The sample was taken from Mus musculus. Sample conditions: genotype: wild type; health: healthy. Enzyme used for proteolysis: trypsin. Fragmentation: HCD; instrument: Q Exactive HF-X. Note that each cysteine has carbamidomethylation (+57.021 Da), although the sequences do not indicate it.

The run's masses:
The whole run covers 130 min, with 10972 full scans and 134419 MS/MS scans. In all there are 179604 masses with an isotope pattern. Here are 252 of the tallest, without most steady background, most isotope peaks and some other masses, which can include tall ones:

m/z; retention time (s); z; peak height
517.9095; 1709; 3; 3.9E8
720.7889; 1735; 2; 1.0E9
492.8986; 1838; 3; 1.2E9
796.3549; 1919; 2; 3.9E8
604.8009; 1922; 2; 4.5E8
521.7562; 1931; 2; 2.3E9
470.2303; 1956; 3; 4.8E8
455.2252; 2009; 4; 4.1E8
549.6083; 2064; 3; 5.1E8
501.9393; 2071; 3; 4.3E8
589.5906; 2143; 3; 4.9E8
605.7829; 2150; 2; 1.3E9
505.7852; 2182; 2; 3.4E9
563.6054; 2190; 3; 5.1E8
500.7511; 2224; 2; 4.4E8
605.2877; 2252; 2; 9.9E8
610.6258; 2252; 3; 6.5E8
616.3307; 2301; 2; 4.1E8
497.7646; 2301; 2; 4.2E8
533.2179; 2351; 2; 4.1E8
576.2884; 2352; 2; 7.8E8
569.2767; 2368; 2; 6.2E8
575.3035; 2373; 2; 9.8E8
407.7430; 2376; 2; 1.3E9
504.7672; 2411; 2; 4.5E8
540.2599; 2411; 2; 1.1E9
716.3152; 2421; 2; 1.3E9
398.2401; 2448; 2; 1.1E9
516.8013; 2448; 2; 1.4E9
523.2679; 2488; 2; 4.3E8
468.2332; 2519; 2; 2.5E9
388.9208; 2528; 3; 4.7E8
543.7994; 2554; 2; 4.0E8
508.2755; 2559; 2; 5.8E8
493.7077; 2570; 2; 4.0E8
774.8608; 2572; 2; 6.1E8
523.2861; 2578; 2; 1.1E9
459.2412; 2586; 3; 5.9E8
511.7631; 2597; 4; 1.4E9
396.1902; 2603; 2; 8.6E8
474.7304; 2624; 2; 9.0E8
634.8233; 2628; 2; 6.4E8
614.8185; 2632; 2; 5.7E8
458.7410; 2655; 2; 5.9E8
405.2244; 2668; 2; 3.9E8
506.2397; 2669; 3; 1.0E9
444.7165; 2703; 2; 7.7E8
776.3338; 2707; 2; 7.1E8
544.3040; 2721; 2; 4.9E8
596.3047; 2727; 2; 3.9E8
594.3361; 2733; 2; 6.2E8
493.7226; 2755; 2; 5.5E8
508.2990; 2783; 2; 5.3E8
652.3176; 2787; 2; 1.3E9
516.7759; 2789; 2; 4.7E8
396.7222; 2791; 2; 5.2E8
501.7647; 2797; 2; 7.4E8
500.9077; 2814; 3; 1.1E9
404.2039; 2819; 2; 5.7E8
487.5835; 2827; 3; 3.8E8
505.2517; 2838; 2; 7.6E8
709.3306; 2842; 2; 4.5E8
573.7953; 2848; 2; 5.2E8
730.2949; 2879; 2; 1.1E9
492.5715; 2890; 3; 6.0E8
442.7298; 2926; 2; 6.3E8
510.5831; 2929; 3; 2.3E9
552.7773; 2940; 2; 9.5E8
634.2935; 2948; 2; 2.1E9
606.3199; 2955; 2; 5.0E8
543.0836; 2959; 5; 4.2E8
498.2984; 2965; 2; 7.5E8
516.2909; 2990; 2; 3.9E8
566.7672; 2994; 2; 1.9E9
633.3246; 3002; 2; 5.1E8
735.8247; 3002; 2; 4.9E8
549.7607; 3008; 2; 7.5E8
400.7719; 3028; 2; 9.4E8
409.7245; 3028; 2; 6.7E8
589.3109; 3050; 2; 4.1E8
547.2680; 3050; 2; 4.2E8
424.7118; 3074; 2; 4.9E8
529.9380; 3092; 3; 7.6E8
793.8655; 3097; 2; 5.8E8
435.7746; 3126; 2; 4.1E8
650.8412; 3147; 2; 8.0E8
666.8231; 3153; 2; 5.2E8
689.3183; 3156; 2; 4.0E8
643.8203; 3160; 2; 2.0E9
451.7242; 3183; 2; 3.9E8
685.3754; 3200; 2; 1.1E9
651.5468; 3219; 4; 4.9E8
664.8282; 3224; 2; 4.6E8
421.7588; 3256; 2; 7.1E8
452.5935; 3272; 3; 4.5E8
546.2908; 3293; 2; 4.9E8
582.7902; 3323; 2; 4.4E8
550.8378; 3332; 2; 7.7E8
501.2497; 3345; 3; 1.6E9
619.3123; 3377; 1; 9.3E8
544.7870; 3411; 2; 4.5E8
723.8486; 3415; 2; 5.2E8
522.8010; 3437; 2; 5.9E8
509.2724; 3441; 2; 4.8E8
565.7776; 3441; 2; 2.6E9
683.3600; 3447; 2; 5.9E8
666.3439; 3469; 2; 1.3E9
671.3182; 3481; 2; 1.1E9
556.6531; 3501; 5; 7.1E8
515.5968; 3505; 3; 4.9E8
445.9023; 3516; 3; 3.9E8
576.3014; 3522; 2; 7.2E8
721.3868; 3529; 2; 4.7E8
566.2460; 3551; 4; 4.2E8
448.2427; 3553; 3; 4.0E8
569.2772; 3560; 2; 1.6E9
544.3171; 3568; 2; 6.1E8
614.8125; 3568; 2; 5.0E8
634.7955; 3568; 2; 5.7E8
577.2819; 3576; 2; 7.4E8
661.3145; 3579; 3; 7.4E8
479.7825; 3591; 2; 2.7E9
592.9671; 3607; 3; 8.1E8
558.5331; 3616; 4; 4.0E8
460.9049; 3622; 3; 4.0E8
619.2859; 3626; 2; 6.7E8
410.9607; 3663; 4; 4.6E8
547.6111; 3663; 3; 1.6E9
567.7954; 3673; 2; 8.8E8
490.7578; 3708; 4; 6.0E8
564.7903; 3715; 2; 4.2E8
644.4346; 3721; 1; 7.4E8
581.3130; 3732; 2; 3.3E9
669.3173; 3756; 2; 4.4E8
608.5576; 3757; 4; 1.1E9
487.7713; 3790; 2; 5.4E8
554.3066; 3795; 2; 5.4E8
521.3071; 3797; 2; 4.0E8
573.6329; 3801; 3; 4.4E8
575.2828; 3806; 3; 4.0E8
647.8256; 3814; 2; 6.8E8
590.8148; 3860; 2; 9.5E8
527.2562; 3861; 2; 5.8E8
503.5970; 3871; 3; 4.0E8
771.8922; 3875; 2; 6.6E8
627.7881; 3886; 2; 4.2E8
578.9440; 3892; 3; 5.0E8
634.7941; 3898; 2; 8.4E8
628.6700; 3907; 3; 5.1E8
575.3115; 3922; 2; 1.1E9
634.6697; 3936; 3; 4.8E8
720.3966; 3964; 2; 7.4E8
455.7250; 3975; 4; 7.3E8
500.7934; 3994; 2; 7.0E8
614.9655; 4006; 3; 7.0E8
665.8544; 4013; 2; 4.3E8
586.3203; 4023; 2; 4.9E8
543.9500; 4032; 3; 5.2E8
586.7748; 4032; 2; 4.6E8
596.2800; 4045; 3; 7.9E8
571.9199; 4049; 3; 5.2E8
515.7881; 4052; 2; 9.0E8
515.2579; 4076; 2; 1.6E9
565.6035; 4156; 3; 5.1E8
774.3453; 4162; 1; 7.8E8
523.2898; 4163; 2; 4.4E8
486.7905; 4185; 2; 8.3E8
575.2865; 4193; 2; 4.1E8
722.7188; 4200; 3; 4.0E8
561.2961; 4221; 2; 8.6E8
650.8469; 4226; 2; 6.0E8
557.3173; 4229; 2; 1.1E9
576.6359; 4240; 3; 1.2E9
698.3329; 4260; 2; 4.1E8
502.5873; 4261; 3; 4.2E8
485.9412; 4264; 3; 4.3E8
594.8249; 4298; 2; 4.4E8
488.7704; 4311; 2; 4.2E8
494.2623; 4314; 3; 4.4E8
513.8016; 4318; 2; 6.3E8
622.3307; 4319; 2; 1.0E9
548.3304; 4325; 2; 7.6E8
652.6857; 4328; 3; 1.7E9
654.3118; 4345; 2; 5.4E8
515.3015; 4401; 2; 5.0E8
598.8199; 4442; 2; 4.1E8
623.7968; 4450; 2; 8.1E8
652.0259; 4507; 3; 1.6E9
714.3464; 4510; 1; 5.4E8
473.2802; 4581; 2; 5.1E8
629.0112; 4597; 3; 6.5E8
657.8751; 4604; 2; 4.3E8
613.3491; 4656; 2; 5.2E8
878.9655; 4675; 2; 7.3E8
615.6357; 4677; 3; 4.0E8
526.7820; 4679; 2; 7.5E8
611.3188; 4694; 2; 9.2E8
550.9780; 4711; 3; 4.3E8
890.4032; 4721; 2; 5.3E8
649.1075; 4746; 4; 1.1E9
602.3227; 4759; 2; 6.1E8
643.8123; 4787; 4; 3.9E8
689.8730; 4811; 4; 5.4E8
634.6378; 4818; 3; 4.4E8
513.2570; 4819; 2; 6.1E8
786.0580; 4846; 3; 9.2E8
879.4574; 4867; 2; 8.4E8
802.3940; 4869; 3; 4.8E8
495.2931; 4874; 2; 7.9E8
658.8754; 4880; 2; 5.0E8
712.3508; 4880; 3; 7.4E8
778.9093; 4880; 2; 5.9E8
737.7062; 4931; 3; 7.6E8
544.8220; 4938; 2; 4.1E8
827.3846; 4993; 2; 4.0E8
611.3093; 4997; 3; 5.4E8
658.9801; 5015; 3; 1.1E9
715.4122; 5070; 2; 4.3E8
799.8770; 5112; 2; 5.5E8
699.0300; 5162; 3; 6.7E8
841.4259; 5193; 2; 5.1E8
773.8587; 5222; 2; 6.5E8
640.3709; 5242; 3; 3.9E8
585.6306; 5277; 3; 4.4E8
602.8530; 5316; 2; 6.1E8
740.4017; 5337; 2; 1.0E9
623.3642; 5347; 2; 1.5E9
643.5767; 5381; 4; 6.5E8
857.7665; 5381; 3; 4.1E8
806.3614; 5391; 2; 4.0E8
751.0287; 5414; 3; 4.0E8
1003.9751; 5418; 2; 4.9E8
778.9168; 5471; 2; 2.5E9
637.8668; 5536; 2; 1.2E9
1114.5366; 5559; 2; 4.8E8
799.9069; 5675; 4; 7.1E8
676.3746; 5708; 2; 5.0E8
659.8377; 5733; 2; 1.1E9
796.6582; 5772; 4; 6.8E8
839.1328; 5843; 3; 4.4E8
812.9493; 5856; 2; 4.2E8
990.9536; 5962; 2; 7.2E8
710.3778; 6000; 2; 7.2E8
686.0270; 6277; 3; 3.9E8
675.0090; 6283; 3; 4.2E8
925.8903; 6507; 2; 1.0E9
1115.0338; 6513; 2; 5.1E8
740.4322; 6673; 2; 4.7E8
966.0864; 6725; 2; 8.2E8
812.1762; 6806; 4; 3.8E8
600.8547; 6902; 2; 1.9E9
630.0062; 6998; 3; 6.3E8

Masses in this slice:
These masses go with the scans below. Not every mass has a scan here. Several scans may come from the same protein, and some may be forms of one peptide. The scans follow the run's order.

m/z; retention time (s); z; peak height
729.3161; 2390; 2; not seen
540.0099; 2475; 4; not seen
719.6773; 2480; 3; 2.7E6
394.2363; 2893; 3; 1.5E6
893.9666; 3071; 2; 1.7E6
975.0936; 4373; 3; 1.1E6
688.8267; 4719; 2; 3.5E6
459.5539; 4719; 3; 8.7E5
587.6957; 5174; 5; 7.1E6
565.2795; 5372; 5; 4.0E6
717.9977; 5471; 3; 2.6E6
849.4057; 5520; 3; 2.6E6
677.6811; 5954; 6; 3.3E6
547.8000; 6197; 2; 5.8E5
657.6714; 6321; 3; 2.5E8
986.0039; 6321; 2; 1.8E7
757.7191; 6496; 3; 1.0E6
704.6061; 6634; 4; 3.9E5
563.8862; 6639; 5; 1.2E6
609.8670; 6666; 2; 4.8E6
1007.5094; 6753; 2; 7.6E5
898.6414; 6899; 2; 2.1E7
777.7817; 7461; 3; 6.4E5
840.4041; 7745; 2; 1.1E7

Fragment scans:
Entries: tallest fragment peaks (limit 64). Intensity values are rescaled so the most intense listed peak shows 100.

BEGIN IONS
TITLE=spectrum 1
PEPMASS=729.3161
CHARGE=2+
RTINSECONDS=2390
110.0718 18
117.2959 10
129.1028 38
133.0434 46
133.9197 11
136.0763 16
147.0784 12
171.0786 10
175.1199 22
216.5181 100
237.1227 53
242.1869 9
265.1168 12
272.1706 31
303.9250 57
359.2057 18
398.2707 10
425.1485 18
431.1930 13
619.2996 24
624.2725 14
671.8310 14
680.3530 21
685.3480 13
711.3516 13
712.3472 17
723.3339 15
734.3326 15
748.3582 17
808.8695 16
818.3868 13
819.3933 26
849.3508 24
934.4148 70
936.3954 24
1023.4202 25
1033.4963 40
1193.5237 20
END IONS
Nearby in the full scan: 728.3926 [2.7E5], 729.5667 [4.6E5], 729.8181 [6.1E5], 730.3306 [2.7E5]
Putative IDs:
1. TYCVDATQETNR (prob. 0.90)
From: N-lysine methyltransferase KMT5A (Kmt5a, Q2YDW7)
Marked peaks: 133.0434 immonium C(cam), 136.0763 immonium Y, 175.1199 y1, 237.1227 a2, 265.1168 b2, 425.1485 b3, 748.3582 y6, 819.3933 y7, 934.4148 y8, 1033.4963 y9, 1193.5237 y10

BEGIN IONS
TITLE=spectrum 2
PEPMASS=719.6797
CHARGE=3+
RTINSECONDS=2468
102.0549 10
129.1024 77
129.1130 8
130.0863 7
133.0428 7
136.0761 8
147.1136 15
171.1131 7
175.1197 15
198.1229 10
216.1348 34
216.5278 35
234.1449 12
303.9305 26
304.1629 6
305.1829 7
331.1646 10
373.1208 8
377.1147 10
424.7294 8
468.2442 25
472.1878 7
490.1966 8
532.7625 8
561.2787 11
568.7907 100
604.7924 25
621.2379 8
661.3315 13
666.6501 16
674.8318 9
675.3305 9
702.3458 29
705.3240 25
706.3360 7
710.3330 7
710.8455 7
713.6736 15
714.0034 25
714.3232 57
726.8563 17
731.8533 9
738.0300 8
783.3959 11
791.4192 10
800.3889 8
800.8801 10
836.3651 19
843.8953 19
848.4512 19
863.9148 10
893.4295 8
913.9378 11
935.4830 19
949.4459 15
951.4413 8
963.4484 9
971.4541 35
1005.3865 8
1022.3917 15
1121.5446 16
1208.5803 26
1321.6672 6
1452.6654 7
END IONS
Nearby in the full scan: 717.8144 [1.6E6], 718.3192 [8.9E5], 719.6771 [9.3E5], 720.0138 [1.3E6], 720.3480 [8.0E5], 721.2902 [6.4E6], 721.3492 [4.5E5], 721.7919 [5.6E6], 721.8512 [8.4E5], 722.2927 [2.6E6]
Putative IDs:
1. SKDTCIMISGESGAGKTEASK (prob. 0.99)
From: Unconventional myosin-Id (Myo1d, Q5SYD0)
Marked peaks: 102.0549 immonium E, 129.1024 y1-18, 130.0863 y1-17, 133.0428 immonium C(cam), 147.1136 y1, 198.1229 b2-18, 216.1348 b2, 234.1449 y2, 305.1829 y3, 331.1646 b3, 377.1147 internal DTC, 424.7294 y9(2+), 468.2442 y10(2+), 490.1966 internal DTCI, 532.7625 y11(2+), 561.2787 y12(2+), 604.7924 y13(2+), 661.3315 y14(2+), 705.3240 b6, 713.6736 precursor-18(3+), 714.0034 precursor-17(3+), 726.8563 y15(2+), 783.3959 y16(2+), 791.4192 y8, 836.3651 b7, 848.4512 y9, 913.9378 y18(2+), 935.4830 y10, 949.4459 b8, 971.4541 y19(2+), 1121.5446 y12, 1208.5803 y13, 1321.6672 y14

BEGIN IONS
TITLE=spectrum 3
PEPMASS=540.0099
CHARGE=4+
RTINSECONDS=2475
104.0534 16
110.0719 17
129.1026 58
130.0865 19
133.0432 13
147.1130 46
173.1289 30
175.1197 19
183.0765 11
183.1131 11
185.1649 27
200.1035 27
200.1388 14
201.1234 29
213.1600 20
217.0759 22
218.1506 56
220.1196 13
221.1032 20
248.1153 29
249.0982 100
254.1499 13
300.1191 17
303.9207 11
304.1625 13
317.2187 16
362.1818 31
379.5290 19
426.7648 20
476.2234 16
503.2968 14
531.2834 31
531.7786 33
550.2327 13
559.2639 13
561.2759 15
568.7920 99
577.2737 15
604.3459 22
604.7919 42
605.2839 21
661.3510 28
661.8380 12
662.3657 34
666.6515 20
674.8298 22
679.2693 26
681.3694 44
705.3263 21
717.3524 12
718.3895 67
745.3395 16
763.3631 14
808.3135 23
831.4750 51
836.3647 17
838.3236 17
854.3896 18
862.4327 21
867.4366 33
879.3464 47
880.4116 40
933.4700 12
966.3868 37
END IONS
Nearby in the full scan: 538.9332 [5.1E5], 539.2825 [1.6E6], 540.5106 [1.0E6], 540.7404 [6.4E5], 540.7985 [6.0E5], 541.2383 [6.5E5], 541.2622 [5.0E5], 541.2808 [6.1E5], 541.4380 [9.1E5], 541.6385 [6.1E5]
Same neutral mass as scan 2, at another charge and at about the same time. Shared peaks include scan 2's b6, b7, y1, y12(2+) and y13(2+).
Putative IDs:
1. SKDTCIMISGESGAGKTEASK (prob. 0.90)
From: Unconventional myosin-Id (Myo1d, Q5SYD0)
Marked peaks: 104.0534 immonium M, 129.1026 y1-18, 130.0865 y1-17, 133.0432 immonium C(cam), 147.1130 y1, 561.2759 y12(2+), 604.7919 y13(2+), 705.3263 b6, 836.3647 b7
Looks chimeric with: LSAEEMDER (2+, m/z 540.24): 175.1197 y1, 201.1234 b2, 304.1625 y2, 550.2327 y4, 679.2693 y5, 808.3135 y6, 879.3464 y7, 966.3868 y8

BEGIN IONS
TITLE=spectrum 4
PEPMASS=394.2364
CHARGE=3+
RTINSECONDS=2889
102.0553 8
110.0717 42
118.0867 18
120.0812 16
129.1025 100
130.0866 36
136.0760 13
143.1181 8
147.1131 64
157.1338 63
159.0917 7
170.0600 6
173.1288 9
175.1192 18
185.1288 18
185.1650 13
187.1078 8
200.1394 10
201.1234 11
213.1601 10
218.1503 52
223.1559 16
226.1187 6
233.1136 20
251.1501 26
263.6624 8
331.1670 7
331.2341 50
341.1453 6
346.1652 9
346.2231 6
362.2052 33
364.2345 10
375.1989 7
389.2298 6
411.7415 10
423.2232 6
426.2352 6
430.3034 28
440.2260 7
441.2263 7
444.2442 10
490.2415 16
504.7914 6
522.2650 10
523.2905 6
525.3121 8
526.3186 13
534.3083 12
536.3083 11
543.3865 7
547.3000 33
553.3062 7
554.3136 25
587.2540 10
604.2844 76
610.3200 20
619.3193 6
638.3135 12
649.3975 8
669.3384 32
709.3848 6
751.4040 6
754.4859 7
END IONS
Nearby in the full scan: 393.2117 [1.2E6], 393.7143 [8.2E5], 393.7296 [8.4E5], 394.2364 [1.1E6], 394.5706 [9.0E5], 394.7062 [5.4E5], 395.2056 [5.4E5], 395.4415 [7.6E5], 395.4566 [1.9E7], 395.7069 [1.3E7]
Putative IDs:
1. LSKDPN[-17.0265]IVIAK (prob. 0.75)
From: Protein disulfide-isomerase A3 (Pdia3, P27773), if the peptide is right
Marked peaks: 129.1025 y1-18, 130.0866 y1-17, 147.1131 y1, 173.1288 a2, 200.1394 y2-18, 201.1234 b2, 218.1503 y2, 331.2341 y3, 426.2352 b4-18, 430.3034 y4, 444.2442 b4, 523.2905 b5-18, 534.3083 y10(2+), 543.3865 y5, 610.3200 a6, 638.3135 b6, 751.4040 b7

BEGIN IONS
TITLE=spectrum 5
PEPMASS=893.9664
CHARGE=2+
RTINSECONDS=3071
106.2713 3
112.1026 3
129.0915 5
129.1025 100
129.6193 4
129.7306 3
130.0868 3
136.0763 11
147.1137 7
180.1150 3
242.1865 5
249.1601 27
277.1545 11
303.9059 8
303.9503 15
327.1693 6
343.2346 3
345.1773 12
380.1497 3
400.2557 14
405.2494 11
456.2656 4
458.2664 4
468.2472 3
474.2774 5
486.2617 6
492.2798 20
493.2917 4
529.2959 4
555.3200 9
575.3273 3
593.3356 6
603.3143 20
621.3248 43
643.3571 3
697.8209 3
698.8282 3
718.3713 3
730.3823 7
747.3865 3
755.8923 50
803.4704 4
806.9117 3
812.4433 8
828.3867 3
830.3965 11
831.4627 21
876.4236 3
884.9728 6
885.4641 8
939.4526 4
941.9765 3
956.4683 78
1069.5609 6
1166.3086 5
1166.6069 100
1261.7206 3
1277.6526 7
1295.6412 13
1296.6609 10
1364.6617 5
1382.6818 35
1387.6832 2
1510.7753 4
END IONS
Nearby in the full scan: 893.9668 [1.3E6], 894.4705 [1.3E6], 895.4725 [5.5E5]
Putative IDs:
1. YLKSEPIPESNEGPVK (prob. 0.99)
From: Protein disulfide-isomerase A3 (Pdia3, P27773)
Marked peaks: 129.1025 y1-18, 130.0868 y1-17, 136.0763 immonium Y, 147.1137 y1, 242.1865 internal LK, 249.1601 a2, 277.1545 b2, 327.1693 internal KSE-18, 343.2346 y3, 345.1773 internal KSE, 400.2557 y4, 405.2494 b3, 474.2774 b4-18, 492.2798 b4, 529.2959 y5, 603.3143 b5-18, 621.3248 b5, 718.3713 b6, 730.3823 y7, 747.3865 y14-17(2+), 755.8923 y14(2+), 803.4704 a7, 812.4433 y15(2+), 831.4627 b7, 939.4526 y9-17, 956.4683 y9, 1069.5609 y10, 1166.6069 y11, 1295.6412 y12, 1364.6617 y13-18, 1382.6818 y13, 1387.6832 b12, 1510.7753 y14

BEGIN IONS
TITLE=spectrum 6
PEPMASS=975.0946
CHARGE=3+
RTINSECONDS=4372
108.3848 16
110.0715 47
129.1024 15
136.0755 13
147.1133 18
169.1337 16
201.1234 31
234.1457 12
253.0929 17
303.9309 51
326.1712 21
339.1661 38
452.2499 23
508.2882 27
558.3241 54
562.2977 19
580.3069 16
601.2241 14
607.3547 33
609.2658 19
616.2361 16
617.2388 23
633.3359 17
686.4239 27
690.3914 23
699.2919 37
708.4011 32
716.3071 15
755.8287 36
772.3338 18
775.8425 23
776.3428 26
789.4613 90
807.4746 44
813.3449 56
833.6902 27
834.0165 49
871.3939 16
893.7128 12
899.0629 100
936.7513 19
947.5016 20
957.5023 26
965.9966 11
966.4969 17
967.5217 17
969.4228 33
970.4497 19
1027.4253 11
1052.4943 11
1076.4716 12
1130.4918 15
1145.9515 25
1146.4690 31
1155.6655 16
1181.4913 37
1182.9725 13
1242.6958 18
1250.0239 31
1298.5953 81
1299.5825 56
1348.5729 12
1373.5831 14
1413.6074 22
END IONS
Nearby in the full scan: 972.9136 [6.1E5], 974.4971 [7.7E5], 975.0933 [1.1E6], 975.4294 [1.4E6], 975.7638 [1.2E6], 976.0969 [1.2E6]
Putative IDs:
1. DLPVHACSYCGIHDPACVVYCNTSK (prob. 0.99)
From: Regulator of nonsense transcripts 1 (Upf1, Q9EPU0)
Marked peaks: 110.0715 immonium H, 129.1024 y1-18, 136.0755 immonium Y, 147.1133 y1, 201.1234 a2, 234.1457 y2, 326.1712 b3, 562.2977 b5, 609.2658 y5, 633.3359 b6, 755.8287 b13(2+), 772.3338 y6, 775.8425 y13(2+), 776.3428 y13(2+) iso1, 813.3449 b14(2+), 871.3939 y7, 936.7513 y24(3+), 969.4228 precursor-17(3+), 970.4497 y8, 1076.4716 b19(2+), 1130.4918 y9, 1145.9515 y19(2+), 1181.4913 y20(2+), 1250.0239 y21(2+), 1298.5953 y11, 1373.5831 b12, 1413.6074 y12

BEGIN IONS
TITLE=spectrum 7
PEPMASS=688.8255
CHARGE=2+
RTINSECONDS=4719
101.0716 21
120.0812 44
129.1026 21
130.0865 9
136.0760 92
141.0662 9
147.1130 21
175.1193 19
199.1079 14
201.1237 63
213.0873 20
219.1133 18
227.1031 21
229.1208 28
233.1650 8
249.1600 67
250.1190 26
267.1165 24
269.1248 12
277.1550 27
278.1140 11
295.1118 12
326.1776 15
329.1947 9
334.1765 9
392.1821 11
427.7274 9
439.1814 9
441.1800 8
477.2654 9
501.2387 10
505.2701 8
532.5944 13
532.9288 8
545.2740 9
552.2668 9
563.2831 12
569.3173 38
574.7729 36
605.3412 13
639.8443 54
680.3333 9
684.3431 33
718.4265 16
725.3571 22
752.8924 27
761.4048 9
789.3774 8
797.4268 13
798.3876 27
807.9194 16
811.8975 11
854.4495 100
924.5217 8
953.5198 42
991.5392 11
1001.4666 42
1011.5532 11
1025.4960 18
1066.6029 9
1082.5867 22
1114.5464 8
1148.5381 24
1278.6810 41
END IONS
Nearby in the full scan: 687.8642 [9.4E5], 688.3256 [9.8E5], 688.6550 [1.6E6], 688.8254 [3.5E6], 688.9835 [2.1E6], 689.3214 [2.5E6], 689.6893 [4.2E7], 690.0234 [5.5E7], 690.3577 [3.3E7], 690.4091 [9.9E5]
Putative IDs:
1. DLFSDGHS[-18.0106]EFLK (prob. 0.20)
2. DLFSDGHSE[-18.0106]FLK (prob. 0.15)
The peaks do not settle the modification site.
From: Protein disulfide-isomerase A3 (Pdia3, P27773), if the peptide is right
Marked peaks for the first candidate: 120.0812 immonium F, 129.1026 y1-18, 130.0865 y1-17, 147.1130 y1, 201.1237 a2, 229.1208 b2, 501.2387 y9(2+), 574.7729 y10(2+), 725.3571 y6-17, 1001.4666 y9, 1148.5381 y10

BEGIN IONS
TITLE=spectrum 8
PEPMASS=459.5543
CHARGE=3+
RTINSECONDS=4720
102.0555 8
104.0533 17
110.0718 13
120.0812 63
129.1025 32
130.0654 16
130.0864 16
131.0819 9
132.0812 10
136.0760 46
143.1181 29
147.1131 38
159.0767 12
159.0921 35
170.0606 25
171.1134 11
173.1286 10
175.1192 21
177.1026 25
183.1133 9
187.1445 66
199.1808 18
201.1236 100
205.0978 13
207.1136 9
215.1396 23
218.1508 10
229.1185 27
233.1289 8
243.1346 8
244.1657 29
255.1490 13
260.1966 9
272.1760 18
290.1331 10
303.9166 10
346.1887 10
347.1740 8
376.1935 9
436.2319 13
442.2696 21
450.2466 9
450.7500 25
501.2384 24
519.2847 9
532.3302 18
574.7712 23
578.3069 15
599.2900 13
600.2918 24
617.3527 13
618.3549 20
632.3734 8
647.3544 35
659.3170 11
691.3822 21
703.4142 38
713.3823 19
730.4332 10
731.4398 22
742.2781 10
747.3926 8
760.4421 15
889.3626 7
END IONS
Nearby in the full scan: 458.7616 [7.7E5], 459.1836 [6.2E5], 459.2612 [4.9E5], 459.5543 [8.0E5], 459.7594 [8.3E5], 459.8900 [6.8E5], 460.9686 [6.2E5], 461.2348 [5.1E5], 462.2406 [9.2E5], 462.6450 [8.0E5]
Putative IDs:
1. DLFSD[-18.0106]GHSEFLK (prob. 0.15)
2. DLFS[-18.0106]DGHSEFLK (prob. 0.10)
3. DLFSDGHS[-18.0106]EFLK (prob. 0.10)
4. DLFSDGHSE[-18.0106]FLK (prob. 0.05)
The peaks do not settle the modification site.
From: Protein disulfide-isomerase A3 (Pdia3, P27773), if the peptide is right
Marked peaks for the first candidate: 102.0555 immonium E, 110.0718 immonium H, 120.0812 immonium F, 129.1025 y1-18, 130.0864 y1-17, 147.1131 y1, 201.1236 a2, 229.1185 b2, 260.1966 y2, 501.2384 y9(2+), 519.2847 y4-17, 574.7712 y10(2+)

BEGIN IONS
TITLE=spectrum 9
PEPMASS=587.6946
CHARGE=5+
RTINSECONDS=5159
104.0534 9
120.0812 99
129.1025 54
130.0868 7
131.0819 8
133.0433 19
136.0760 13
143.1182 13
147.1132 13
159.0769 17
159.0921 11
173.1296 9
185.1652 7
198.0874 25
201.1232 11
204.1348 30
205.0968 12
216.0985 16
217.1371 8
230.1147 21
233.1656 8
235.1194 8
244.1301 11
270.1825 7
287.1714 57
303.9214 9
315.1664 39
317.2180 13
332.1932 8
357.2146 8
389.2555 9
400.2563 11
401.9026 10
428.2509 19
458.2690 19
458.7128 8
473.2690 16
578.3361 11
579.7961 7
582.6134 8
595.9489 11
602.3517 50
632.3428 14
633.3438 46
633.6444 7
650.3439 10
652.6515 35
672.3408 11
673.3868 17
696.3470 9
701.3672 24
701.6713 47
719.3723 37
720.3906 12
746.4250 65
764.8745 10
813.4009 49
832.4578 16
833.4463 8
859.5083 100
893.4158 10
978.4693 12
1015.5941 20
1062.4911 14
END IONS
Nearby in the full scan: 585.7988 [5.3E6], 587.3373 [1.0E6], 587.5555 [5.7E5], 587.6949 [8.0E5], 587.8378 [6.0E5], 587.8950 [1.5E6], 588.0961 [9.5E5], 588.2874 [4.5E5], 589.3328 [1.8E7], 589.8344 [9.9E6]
Putative IDs:
1. KFIQDSIFGLCPHMTEDNKDLIQGK (prob. 0.99)
From: Protein disulfide-isomerase A3 (Pdia3, P27773)
Marked peaks: 104.0534 immonium M, 120.0812 immonium F, 129.1025 y1-18, 130.0868 y1-17, 133.0433 immonium C(cam), 147.1132 y1, 173.1296 internal SI-28, 201.1232 internal SI, 204.1348 y2, 205.0968 internal FG, 235.1194 internal PH, 244.1301 internal KD, 315.1664 y3-17, 332.1932 y3, 357.2146 internal KDL, 389.2555 b3, 428.2509 y4-17, 458.2690 y8(2+), 595.9489 y15(3+), 632.3428 b5, 633.6444 y16(3+), 652.6515 y17(3+), 673.3868 y6, 696.3470 y12(2+), 701.3672 b6-18, 701.6713 y18(3+), 719.3723 b6, 764.8745 y13(2+), 813.4009 y14(2+), 832.4578 b7, 893.4158 y15(2+), 978.4693 y17(2+)
Looks chimeric with: ASGVLINMALGK (2+, m/z 587.34): 159.0769 b2, 216.0985 b3, 317.2180 y3, 633.3438 y6, 746.4250 y7, 859.5083 y8, 1015.5941 y10

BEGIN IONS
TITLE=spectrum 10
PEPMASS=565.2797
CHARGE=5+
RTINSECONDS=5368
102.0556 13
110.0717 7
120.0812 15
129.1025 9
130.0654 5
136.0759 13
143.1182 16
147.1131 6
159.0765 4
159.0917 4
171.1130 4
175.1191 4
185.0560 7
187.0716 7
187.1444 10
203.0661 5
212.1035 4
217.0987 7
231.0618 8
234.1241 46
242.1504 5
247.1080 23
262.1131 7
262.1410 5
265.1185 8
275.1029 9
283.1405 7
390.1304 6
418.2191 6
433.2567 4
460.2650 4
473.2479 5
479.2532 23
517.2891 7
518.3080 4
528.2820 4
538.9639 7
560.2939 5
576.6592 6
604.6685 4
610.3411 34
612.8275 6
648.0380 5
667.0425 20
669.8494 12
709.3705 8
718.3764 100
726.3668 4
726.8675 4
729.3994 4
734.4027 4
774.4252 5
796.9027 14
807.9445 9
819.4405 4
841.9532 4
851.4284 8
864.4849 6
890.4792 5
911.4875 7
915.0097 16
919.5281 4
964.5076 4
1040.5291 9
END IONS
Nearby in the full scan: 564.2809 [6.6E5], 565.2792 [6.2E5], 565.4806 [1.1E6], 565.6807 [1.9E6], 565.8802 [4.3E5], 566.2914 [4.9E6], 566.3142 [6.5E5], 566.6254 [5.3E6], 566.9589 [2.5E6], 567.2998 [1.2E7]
Putative IDs:
1. EYDDN[+0.9840]GEGITIFRPLHLANKFEDK (prob. 0.80)
From: Protein disulfide-isomerase A3 (Pdia3, P27773), if the peptide is right
Marked peaks: 102.0556 a1, 110.0717 immonium H, 120.0812 immonium F, 129.1025 y1-18, 136.0759 immonium Y, 147.1131 y1, 262.1410 y2, 265.1185 a2, 275.1029 b2-18, 390.1304 b3-18, 518.3080 internal TIFR, 538.9639 y13(3+), 576.6592 y14(3+), 610.3411 y15(3+), 648.0380 y16(3+), 667.0425 y17(3+), 734.4027 y12(2+), 807.9445 y13(2+), 851.4284 y7, 864.4849 y14(2+), 915.0097 y15(2+), 964.5076 y8

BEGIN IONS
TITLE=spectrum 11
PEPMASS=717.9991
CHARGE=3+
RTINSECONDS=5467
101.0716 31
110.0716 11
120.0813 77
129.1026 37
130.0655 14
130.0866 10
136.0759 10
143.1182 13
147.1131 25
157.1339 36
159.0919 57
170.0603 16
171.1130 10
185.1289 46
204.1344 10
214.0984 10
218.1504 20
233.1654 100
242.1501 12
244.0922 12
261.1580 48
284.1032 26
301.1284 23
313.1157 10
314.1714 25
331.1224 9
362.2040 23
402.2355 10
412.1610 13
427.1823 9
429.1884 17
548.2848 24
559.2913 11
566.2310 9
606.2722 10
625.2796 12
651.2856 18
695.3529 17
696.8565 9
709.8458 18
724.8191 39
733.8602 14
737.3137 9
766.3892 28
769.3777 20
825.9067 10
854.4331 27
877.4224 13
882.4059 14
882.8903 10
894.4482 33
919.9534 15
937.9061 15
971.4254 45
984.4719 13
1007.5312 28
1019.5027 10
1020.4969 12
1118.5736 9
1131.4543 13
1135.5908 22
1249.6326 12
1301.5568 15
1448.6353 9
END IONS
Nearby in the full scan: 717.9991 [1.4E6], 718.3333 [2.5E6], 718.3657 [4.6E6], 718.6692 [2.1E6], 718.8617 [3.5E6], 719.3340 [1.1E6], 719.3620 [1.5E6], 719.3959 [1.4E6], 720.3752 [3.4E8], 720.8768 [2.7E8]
Putative IDs:
1. FIQDSIFGLCPHMTEDNK (prob. 0.99)
From: Protein disulfide-isomerase A3 (Pdia3, P27773)
Marked peaks: 101.0716 immonium Q, 110.0716 immonium H, 120.0813 immonium F, 129.1026 y1-18, 130.0866 y1-17, 147.1131 y1, 233.1654 a2, 261.1580 b2, 313.1157 internal QDS-18, 331.1224 internal QDS, 566.2310 y9(2+), 606.2722 y5, 651.2856 y11(2+), 724.8191 y12(2+), 737.3137 y6, 937.9061 b16-17(2+), 971.4254 y8, 1131.4543 y9, 1301.5568 y11, 1448.6353 y12
Looks chimeric with: WNQLQAFWGTGK (2+, m/z 718.36): 204.1344 y2, 301.1284 b2, 362.2040 y4, 429.1884 b3, 548.2848 y5, 695.3529 y6, 766.3892 y7, 894.4482 y8, 1007.5312 y9, 1135.5908 y10, 1249.6326 y11

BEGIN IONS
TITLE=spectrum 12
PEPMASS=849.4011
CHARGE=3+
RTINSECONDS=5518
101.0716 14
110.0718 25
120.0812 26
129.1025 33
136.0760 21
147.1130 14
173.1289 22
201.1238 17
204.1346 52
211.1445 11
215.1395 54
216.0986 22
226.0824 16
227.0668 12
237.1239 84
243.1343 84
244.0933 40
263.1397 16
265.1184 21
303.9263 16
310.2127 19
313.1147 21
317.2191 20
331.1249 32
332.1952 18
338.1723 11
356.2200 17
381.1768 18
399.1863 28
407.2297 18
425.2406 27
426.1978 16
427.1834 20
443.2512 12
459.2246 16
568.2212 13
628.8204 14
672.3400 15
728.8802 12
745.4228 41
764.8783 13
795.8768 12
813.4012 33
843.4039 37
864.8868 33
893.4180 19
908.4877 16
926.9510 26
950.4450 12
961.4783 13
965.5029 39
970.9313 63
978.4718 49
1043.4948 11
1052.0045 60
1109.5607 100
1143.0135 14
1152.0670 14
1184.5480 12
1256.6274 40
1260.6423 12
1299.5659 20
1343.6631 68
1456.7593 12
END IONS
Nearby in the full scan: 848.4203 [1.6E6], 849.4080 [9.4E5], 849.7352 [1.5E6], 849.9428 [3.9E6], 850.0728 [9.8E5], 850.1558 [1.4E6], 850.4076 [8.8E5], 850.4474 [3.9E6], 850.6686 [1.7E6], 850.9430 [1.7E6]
Against scan 9, this peptide measures about 388.26 Da lighter. Recurring here: scan 9's y1, y2, y3, y13(2+), y14(2+), y15(2+) and y17(2+). Moved by the same mass: that scan's b5 to 244.0933 (b2 here), b6 to 331.1249 (b3 here).
Putative IDs:
1. QDSIFGLCPHMTEDNKDLIQGK (prob. 0.99)
From: Protein disulfide-isomerase A3 (Pdia3, P27773)
Marked peaks: 101.0716 a1, 110.0718 immonium H, 120.0812 immonium F, 129.1025 y1-18, 147.1130 y1, 204.1346 y2, 216.0986 a2, 226.0824 b2-18, 227.0668 b2-17, 244.0933 b2, 313.1147 b3-18, 331.1249 b3, 332.1952 y3, 426.1978 b4-18, 427.1834 b4-17, 764.8783 y13(2+), 813.4012 y14(2+), 843.4039 precursor-18(3+), 893.4180 y15(2+), 978.4718 y17(2+), 1043.4948 y18-17(2+), 1052.0045 y18(2+), 1152.0670 y20(2+), 1260.6423 y11

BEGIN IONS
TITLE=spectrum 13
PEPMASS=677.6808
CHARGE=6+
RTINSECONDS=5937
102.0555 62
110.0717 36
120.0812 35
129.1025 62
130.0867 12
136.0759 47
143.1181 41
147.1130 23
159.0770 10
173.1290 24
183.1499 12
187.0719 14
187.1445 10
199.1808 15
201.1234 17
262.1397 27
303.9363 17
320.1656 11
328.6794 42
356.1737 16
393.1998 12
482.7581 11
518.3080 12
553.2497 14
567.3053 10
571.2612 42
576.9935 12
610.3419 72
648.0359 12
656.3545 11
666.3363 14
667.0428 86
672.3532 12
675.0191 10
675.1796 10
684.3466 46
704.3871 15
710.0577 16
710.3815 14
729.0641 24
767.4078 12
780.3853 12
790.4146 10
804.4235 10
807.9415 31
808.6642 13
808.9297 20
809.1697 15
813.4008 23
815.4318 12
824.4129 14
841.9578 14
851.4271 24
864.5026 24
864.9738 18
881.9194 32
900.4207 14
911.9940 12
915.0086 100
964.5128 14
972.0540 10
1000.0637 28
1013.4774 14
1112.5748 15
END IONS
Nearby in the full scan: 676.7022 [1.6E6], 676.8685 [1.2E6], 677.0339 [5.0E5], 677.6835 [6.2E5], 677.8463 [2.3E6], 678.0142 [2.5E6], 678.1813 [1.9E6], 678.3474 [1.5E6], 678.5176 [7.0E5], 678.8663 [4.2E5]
Putative IDs:
1. FAHTNIESLVKEYDDNGEGITIFRPLHLANKFEDK (prob. 0.99)
From: Protein disulfide-isomerase A3 (Pdia3, P27773)
Marked peaks: 102.0555 immonium E, 110.0717 immonium H, 120.0812 immonium F, 129.1025 y1-18, 130.0867 y1-17, 136.0759 immonium Y, 147.1130 y1, 159.0770 internal GE-28, 173.1290 internal SL-28, 187.0719 internal GE, 201.1234 internal SL, 262.1397 y2, 356.1737 b3, 482.7581 y8(2+), 518.3080 internal TIFR, 553.2497 b5-18, 571.2612 b5, 610.3419 y15(3+), 648.0359 y16(3+), 656.3545 y11(2+), 667.0428 y17(3+), 684.3466 b6, 710.0577 y18(3+), 729.0641 y19(3+), 780.3853 y6, 807.9415 y13(2+), 824.4129 b14(2+), 851.4271 y7, 881.9194 b15(2+), 900.4207 b8, 915.0086 y15(2+), 964.5128 y8, 1000.0637 y17(2+), 1112.5748 b10

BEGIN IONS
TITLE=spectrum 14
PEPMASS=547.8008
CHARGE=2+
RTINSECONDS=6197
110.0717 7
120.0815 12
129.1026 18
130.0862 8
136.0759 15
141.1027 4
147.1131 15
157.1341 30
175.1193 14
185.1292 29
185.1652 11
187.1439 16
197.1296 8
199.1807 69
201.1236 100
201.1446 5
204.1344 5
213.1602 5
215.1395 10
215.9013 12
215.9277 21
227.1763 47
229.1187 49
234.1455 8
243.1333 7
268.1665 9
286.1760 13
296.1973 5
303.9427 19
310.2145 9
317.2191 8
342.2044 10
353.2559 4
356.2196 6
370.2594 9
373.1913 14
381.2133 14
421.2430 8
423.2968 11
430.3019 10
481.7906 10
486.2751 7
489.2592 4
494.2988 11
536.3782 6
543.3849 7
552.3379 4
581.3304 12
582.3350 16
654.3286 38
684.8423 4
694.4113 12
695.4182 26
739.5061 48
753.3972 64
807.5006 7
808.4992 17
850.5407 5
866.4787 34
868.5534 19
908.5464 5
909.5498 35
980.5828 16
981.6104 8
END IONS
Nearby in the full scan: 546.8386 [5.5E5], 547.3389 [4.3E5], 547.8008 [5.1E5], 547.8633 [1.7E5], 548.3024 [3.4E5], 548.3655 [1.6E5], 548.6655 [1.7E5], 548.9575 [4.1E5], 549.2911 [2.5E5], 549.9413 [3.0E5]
Putative IDs:
1. DLIVCLFSK (prob. 0.99)
From: Unconventional myosin-Id (Myo1d, Q5SYD0)
Marked peaks: 120.0815 immonium F, 129.1026 y1-18, 130.0862 y1-17, 147.1131 y1, 201.1236 a2, 229.1187 b2, 234.1455 y2, 342.2044 b3, 373.1913 internal IVC, 381.2133 y3, 486.2751 internal LIVC, 494.2988 y4, 654.3286 y5, 753.3972 y6, 866.4787 y7
Looks chimeric with: LLEPVLLLGK (2+, m/z 547.86): 204.1344 y2, 227.1763 b2, 317.2191 y3, 356.2196 b3, 430.3019 y4, 543.3849 y5, 552.3379 b5, 739.5061 y7, 868.5534 y8

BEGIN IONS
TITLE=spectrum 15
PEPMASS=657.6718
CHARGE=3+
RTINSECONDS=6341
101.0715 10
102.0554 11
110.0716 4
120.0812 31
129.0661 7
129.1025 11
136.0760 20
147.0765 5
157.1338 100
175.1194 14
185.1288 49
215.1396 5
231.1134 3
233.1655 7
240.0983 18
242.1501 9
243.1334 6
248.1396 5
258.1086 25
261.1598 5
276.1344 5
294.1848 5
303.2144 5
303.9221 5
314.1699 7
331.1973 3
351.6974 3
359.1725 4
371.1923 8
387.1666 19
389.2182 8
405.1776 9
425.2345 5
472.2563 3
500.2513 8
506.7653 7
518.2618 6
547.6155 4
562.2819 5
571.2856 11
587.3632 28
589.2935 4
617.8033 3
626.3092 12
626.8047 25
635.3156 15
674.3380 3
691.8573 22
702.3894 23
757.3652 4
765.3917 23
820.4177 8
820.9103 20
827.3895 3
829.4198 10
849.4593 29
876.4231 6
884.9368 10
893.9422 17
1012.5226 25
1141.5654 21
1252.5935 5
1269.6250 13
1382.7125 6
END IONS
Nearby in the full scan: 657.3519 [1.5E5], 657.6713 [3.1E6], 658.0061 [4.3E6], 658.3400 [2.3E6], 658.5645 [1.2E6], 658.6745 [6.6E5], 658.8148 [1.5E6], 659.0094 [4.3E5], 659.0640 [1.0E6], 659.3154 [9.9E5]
Putative IDs:
1. ALEQFLQEYFDGNLKR (prob. 0.99)
From: Protein disulfide-isomerase A3 (Pdia3, P27773)
Marked peaks: 101.0715 immonium Q, 102.0554 immonium E, 120.0812 immonium F, 136.0760 immonium Y, 157.1338 a2, 175.1194 y1, 185.1288 b2, 215.1396 internal LE-28, 233.1655 internal FL-28, 240.0983 internal EQ-18, 242.1501 internal LQ, 243.1334 internal LE, 248.1396 internal QF-28, 258.1086 internal EQ, 261.1598 internal FL, 276.1344 internal QF, 294.1848 y5(2+), 303.2144 y2, 314.1699 b3, 351.6974 y6(2+), 371.1923 internal LEQ, 387.1666 internal EQF-18, 389.2182 internal QFL, 405.1776 internal EQF, 425.2345 y7(2+), 506.7653 y8(2+), 518.2618 internal LEQF, 562.2819 y9-18(2+), 571.2856 y9(2+), 587.3632 y5, 589.2935 b5, 626.3092 y10-18(2+), 626.8047 y10-17(2+), 635.3156 y10(2+), 691.8573 y11(2+), 702.3894 b6, 765.3917 y12(2+), 820.4177 y13-18(2+), 820.9103 y13-17(2+), 829.4198 y13(2+), 849.4593 y7, 884.9368 y14-18(2+), 893.9422 y14(2+), 1012.5226 y8, 1141.5654 y9, 1252.5935 b10-17, 1269.6250 b10, 1382.7125 y11

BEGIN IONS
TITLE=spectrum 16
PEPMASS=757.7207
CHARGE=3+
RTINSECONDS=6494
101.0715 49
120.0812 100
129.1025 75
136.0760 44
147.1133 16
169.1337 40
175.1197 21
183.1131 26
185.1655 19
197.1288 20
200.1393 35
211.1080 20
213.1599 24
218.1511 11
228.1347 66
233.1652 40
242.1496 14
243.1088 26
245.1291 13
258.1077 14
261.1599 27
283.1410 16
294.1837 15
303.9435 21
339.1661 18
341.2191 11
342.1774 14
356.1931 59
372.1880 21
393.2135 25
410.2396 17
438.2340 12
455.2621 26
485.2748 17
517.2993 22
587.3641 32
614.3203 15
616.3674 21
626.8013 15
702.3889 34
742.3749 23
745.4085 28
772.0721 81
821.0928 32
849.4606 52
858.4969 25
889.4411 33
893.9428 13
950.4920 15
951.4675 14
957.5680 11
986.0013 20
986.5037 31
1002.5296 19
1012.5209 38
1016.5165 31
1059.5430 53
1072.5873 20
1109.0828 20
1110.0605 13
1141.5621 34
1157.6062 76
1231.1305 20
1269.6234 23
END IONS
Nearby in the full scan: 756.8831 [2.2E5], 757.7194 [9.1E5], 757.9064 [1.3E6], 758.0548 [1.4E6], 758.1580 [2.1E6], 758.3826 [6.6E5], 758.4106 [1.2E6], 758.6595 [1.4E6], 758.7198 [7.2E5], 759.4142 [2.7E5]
Relative to scan 15, this peptide measures about 300.15 Da heavier. The peaks in common include that scan's y1, y5, y5(2+), y7, y8, y9 and y14(2+). Moved by the same mass: scan 15's b2 to 485.2748 (b5 here), b3 to 614.3203 (b6 here), b5 to 889.4411 (b8 here), b6 to 1002.5296 (b9 here).
Putative IDs:
1. DGKALEQFLQEYFDGNLKR (prob. 0.99)
From: Protein disulfide-isomerase A3 (Pdia3, P27773)
Marked peaks: 101.0715 immonium Q, 120.0812 immonium F, 136.0760 immonium Y, 175.1197 y1, 200.1393 y3-17(2+), 283.1410 b3-18, 294.1837 y5(2+), 372.1880 b4, 485.2748 b5, 587.3641 y5, 614.3203 b6, 626.8013 y10-17(2+), 702.3889 y6, 742.3749 b7, 849.4606 y7, 889.4411 b8, 893.9428 y14(2+), 950.4920 y15(2+), 986.0013 y16(2+), 986.5037 y16(2+) iso1, 1002.5296 b9, 1012.5209 y8, 1141.5621 y9, 1269.6234 y10

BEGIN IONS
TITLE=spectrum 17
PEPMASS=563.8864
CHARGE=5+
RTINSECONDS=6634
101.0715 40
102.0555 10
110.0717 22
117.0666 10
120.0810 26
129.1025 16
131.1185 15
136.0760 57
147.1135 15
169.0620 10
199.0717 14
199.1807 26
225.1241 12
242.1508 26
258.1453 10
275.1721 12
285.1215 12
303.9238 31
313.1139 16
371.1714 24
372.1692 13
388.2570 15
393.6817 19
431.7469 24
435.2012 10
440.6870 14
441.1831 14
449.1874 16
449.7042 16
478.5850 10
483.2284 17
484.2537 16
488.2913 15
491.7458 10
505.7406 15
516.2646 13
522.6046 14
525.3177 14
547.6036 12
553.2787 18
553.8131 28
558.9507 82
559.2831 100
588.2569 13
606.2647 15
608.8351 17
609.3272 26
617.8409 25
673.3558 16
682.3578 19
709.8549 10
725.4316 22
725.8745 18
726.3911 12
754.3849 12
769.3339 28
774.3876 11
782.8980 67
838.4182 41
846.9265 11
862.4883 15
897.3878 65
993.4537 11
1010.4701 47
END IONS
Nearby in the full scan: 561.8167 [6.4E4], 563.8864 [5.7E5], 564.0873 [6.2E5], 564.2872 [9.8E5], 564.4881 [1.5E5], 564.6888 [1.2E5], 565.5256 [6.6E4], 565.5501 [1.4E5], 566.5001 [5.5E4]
Putative IDs:
1. SFHSFYQLLQGGSEQMLHSLHLQK (prob. 0.99)
From: Unconventional myosin-Id (Myo1d, Q5SYD0)
Marked peaks: 101.0715 immonium Q, 102.0555 immonium E, 110.0717 immonium H, 120.0810 immonium F, 129.1025 y1-18, 136.0760 immonium Y, 147.1135 y1, 242.1508 internal QL, 258.1453 y2-17, 275.1721 y2, 372.1692 b3, 388.2570 y3, 431.7469 y7(2+), 440.6870 b7-17(2+), 441.1831 b4-18, 484.2537 y12(3+), 488.2913 y8(2+), 505.7406 b8(2+), 525.3177 y4, 553.2787 b9-18(2+), 553.8131 y9(2+), 588.2569 b5-18, 606.2647 b5, 608.8351 y10-18(2+), 609.3272 y10-17(2+), 617.8409 y10(2+), 673.3558 y11-18(2+), 682.3578 y11(2+), 725.4316 y6, 725.8745 y12(2+), 754.3849 y13(2+), 769.3339 b6, 774.3876 y14-17(2+), 782.8980 y14(2+), 838.4182 y15-17(2+), 846.9265 y15(2+), 862.4883 y7, 897.3878 b7, 993.4537 b8-17, 1010.4701 b8

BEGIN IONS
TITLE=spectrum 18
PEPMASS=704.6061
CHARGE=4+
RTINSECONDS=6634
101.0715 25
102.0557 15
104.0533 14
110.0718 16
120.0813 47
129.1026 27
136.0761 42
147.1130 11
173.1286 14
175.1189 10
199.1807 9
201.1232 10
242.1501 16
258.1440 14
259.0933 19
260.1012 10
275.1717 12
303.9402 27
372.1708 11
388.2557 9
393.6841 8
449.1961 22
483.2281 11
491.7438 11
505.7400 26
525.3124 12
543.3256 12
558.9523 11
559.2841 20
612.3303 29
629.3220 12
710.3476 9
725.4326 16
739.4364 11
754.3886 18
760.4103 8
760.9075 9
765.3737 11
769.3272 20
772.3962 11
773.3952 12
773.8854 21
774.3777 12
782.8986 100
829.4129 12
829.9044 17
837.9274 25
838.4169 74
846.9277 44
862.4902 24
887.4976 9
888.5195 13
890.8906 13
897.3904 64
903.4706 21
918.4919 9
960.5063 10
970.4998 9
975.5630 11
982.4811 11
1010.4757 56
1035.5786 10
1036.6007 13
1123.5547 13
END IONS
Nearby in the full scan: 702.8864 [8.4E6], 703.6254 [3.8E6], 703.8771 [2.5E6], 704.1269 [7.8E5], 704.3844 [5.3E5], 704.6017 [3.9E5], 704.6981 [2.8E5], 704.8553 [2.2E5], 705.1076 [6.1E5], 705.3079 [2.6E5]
The same neutral mass as scan 17, in a different charge state and at about the same time. Shared peaks include scan 17's y2, y3, y4, y6, y7, y13(2+), y14(2+) and y15(2+).
Putative IDs:
1. SFHSFYQLLQGGSEQMLHSLHLQK (prob. 0.99)
From: Unconventional myosin-Id (Myo1d, Q5SYD0)
Marked peaks: 101.0715 immonium Q, 102.0557 immonium E, 104.0533 immonium M, 110.0718 immonium H, 120.0813 immonium F, 129.1026 y1-18, 136.0761 immonium Y, 147.1130 y1, 173.1286 internal SL-28, 201.1232 internal SL, 242.1501 internal QL, 258.1440 y2-17, 275.1717 y2, 372.1708 b3, 388.2557 y3, 449.1961 b7(2+), 505.7400 b8(2+), 525.3124 y4, 725.4326 y6, 754.3886 y13(2+), 769.3272 b6, 782.8986 y14(2+), 837.9274 y15-18(2+), 838.4169 y15-17(2+), 846.9277 y15(2+), 862.4902 y7, 897.3904 b7, 903.4706 y16(2+), 982.4811 a8, 1010.4757 b8, 1123.5547 b9

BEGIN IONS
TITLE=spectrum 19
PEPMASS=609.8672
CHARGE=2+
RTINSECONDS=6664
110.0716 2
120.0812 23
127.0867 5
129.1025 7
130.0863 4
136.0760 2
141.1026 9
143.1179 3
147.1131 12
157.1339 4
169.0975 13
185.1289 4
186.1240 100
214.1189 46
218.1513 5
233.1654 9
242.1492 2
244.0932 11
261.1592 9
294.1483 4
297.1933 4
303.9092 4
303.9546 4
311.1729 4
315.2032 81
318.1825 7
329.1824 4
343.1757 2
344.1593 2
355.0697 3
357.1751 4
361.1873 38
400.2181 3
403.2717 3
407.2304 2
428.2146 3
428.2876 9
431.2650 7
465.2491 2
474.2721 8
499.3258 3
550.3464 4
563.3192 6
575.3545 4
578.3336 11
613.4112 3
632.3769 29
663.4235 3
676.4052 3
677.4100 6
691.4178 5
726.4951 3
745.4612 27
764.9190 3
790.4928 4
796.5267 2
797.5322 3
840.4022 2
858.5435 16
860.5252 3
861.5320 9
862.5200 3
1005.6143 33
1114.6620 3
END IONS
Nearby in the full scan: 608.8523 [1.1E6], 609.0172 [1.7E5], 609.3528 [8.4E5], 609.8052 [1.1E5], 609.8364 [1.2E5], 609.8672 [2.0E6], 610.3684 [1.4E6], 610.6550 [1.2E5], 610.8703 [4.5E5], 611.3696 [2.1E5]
Putative IDs:
1. NVFLLGFIPAK (prob. 0.99)
From: Regulator of nonsense transcripts 1 (Upf1, Q9EPU0)
Marked peaks: 120.0812 immonium F, 129.1025 y1-18, 130.0863 y1-17, 141.1026 internal PA-28, 147.1131 y1, 169.0975 internal PA, 186.1240 a2, 214.1189 b2, 218.1513 y2, 233.1654 internal FL-28, 261.1592 internal FL, 297.1933 y3-18, 315.2032 y3, 318.1825 internal LGF, 343.1757 b3-18, 344.1593 b3-17, 361.1873 b3, 428.2876 y4, 431.2650 internal FLLG, 474.2721 b4, 575.3545 y5, 632.3769 y6, 745.4612 y7, 858.5435 y8, 1005.6143 y9
Looks chimeric with: ADGLAILGVLM[+15.9949]K (2+, m/z 608.85): 244.0932 b3, 294.1483 y2, 357.1751 b4, 407.2304 y3, 428.2146 b5, 563.3192 y5, 676.4052 y6, 860.5252 y8

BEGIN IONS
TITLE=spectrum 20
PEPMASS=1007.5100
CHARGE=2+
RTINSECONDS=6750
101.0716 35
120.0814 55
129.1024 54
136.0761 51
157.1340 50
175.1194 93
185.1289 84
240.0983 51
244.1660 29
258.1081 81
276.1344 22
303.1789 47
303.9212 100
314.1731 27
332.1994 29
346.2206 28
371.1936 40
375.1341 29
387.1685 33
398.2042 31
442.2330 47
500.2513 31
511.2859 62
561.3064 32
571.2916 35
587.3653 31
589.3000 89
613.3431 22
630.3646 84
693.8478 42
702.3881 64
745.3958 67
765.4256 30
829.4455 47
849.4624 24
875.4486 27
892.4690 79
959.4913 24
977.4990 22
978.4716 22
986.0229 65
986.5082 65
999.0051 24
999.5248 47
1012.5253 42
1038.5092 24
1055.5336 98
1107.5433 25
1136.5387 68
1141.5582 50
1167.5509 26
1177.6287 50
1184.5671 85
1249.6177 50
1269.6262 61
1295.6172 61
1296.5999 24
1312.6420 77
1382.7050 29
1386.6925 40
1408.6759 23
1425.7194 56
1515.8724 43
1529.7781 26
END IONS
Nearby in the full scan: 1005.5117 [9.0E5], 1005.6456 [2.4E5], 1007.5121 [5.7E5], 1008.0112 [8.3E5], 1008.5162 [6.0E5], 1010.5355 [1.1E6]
Relative to scan 15, the neutral mass is about 43.01 Da heavier. Recurring here: that scan's b2, b3, b5, b6, b10 and y1. Moved by the same mass: scan 15's y2 to 346.2206, y5 to 630.3646, y7 to 892.4690, y8 to 1055.5336, y9 to 1184.5671.
Putative IDs:
1. ALEQFLQEYFDGNLK[+43.0058]R (prob. 0.90)
From: Protein disulfide-isomerase A3 (Pdia3, P27773)
Marked peaks: 101.0716 immonium Q, 120.0814 immonium F, 136.0761 immonium Y, 157.1340 a2, 175.1194 y1, 185.1289 b2, 240.0983 internal EQ-18, 258.1081 internal EQ, 276.1344 internal QF, 314.1731 b3, 346.2206 y2, 371.1936 internal LEQ, 442.2330 b4, 561.3064 a5, 571.2916 b5-18, 589.3000 b5, 613.3431 y5-17, 630.3646 y5, 702.3881 b6, 745.3958 y6, 875.4486 y7-17, 892.4690 y7, 959.4913 b8, 999.0051 precursor-17(2+), 1038.5092 y8-17, 1055.5336 y8, 1167.5509 y9-17, 1184.5671 y9, 1269.6262 b10, 1295.6172 y10-17, 1312.6420 y10, 1408.6759 y11-17, 1425.7194 y11

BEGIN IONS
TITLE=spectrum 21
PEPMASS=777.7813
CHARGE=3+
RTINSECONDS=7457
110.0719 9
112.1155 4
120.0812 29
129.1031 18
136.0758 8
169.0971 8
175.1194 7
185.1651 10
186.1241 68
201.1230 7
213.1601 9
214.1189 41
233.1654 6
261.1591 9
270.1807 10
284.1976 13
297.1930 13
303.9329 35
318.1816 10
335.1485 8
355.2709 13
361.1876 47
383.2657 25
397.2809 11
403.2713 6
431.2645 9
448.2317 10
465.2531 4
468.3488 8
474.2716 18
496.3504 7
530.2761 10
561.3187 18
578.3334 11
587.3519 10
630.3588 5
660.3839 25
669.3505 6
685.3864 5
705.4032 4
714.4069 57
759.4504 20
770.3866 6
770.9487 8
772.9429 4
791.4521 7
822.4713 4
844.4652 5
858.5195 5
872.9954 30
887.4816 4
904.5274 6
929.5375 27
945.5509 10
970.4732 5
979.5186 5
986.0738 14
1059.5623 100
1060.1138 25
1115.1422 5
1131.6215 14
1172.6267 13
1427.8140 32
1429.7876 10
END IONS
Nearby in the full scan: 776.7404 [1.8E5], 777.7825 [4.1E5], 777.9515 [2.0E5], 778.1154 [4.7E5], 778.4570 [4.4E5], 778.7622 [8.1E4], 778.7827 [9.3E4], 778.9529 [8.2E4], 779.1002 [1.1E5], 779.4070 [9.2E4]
Compared with scan 19, this peptide measures about 1112.60 Da heavier. Recurring here: that scan's b2, b3 and b4. Moved by the same mass: that scan's y3 to 1427.8140 (y13 here).
Putative IDs:
1. NVFLLGFIPAKADSVVVLLCR (prob. 0.99)
From: Regulator of nonsense transcripts 1 (Upf1, Q9EPU0)
Marked peaks: 120.0812 immonium F, 169.0971 internal PA, 175.1194 y1, 185.1651 internal VL-28, 186.1241 a2, 213.1601 internal VL, 214.1189 b2, 233.1654 internal FL-28, 261.1591 internal FL, 284.1976 internal LLG, 297.1930 internal PAK, 318.1816 internal LGF, 335.1485 y2, 361.1876 b3, 431.2645 internal FLLG, 448.2317 y3, 474.2716 b4, 561.3187 y4, 587.3519 b5, 630.3588 y11(2+), 660.3839 y5, 685.3864 b13-17(2+), 705.4032 y13-18(2+), 714.4069 y13(2+), 759.4504 y6, 770.9487 y14(2+), 791.4521 b7, 844.4652 y15(2+), 858.5195 y7, 872.9954 y16(2+), 904.5274 b8, 929.5375 y17(2+), 945.5509 y8, 986.0738 y18(2+), 1131.6215 y10, 1427.8140 y13

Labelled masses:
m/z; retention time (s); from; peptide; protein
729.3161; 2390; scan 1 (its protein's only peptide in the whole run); TYCVDATQETNR; Kmt5a (rests on one peptide)
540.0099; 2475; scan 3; SKDTCIMISGESGAGKTEASK; Myo1d
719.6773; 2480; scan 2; SKDTCIMISGESGAGKTEASK; Myo1d
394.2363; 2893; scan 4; LSKDPN[-17.0265]IVIAK (uncertain); Pdia3, if the peptide is right
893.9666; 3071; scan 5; YLKSEPIPESNEGPVK; Pdia3
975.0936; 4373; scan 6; DLPVHACSYCGIHDPACVVYCNTSK; Upf1
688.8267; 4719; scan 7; DLFSDGHS[-18.0106]EFLK (only a guess); Pdia3, if the peptide is right
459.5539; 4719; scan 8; DLFSD[-18.0106]GHSEFLK (only a guess); Pdia3, if the peptide is right
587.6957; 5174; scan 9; KFIQDSIFGLCPHMTEDNKDLIQGK; Pdia3
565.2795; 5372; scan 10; EYDDN[+0.9840]GEGITIFRPLHLANKFEDK (uncertain); Pdia3, if the peptide is right
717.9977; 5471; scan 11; FIQDSIFGLCPHMTEDNK; Pdia3
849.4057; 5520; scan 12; QDSIFGLCPHMTEDNKDLIQGK; Pdia3
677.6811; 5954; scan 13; FAHTNIESLVKEYDDNGEGITIFRPLHLANKFEDK; Pdia3
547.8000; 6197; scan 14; DLIVCLFSK; Myo1d
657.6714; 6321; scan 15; ALEQFLQEYFDGNLKR; Pdia3
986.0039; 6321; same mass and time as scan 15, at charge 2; ALEQFLQEYFDGNLKR; Pdia3
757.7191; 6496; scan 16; DGKALEQFLQEYFDGNLKR; Pdia3
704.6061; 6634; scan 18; SFHSFYQLLQGGSEQMLHSLHLQK; Myo1d
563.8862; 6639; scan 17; SFHSFYQLLQGGSEQMLHSLHLQK; Myo1d
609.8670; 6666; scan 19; NVFLLGFIPAK; Upf1
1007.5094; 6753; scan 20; ALEQFLQEYFDGNLK[+43.0058]R; Pdia3
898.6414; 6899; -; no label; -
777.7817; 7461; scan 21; NVFLLGFIPAKADSVVVLLCR; Upf1
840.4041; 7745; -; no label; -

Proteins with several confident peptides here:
- Scans 2, 3, 14, 17 and 18: 3 peptides of Unconventional myosin-Id (Myo1d, Q5SYD0). These scans cover residues 93-113, 200-223 and 926-934 of its 1006 residues.
- Scans 5, 9, 11, 12, 13, 15, 16 and 20: 7 peptides of Protein disulfide-isomerase A3 (Pdia3, P27773). These scans cover residues 184-218, 234-258 and 345-379 of its 505 residues. Scans 4, 7, 8 and 10 may belong here too.
- Scans 6, 19 and 21: 3 peptides of Regulator of nonsense transcripts 1 (Upf1, Q9EPU0). These scans cover residues 112-136 and 185-205 of its 1124 residues.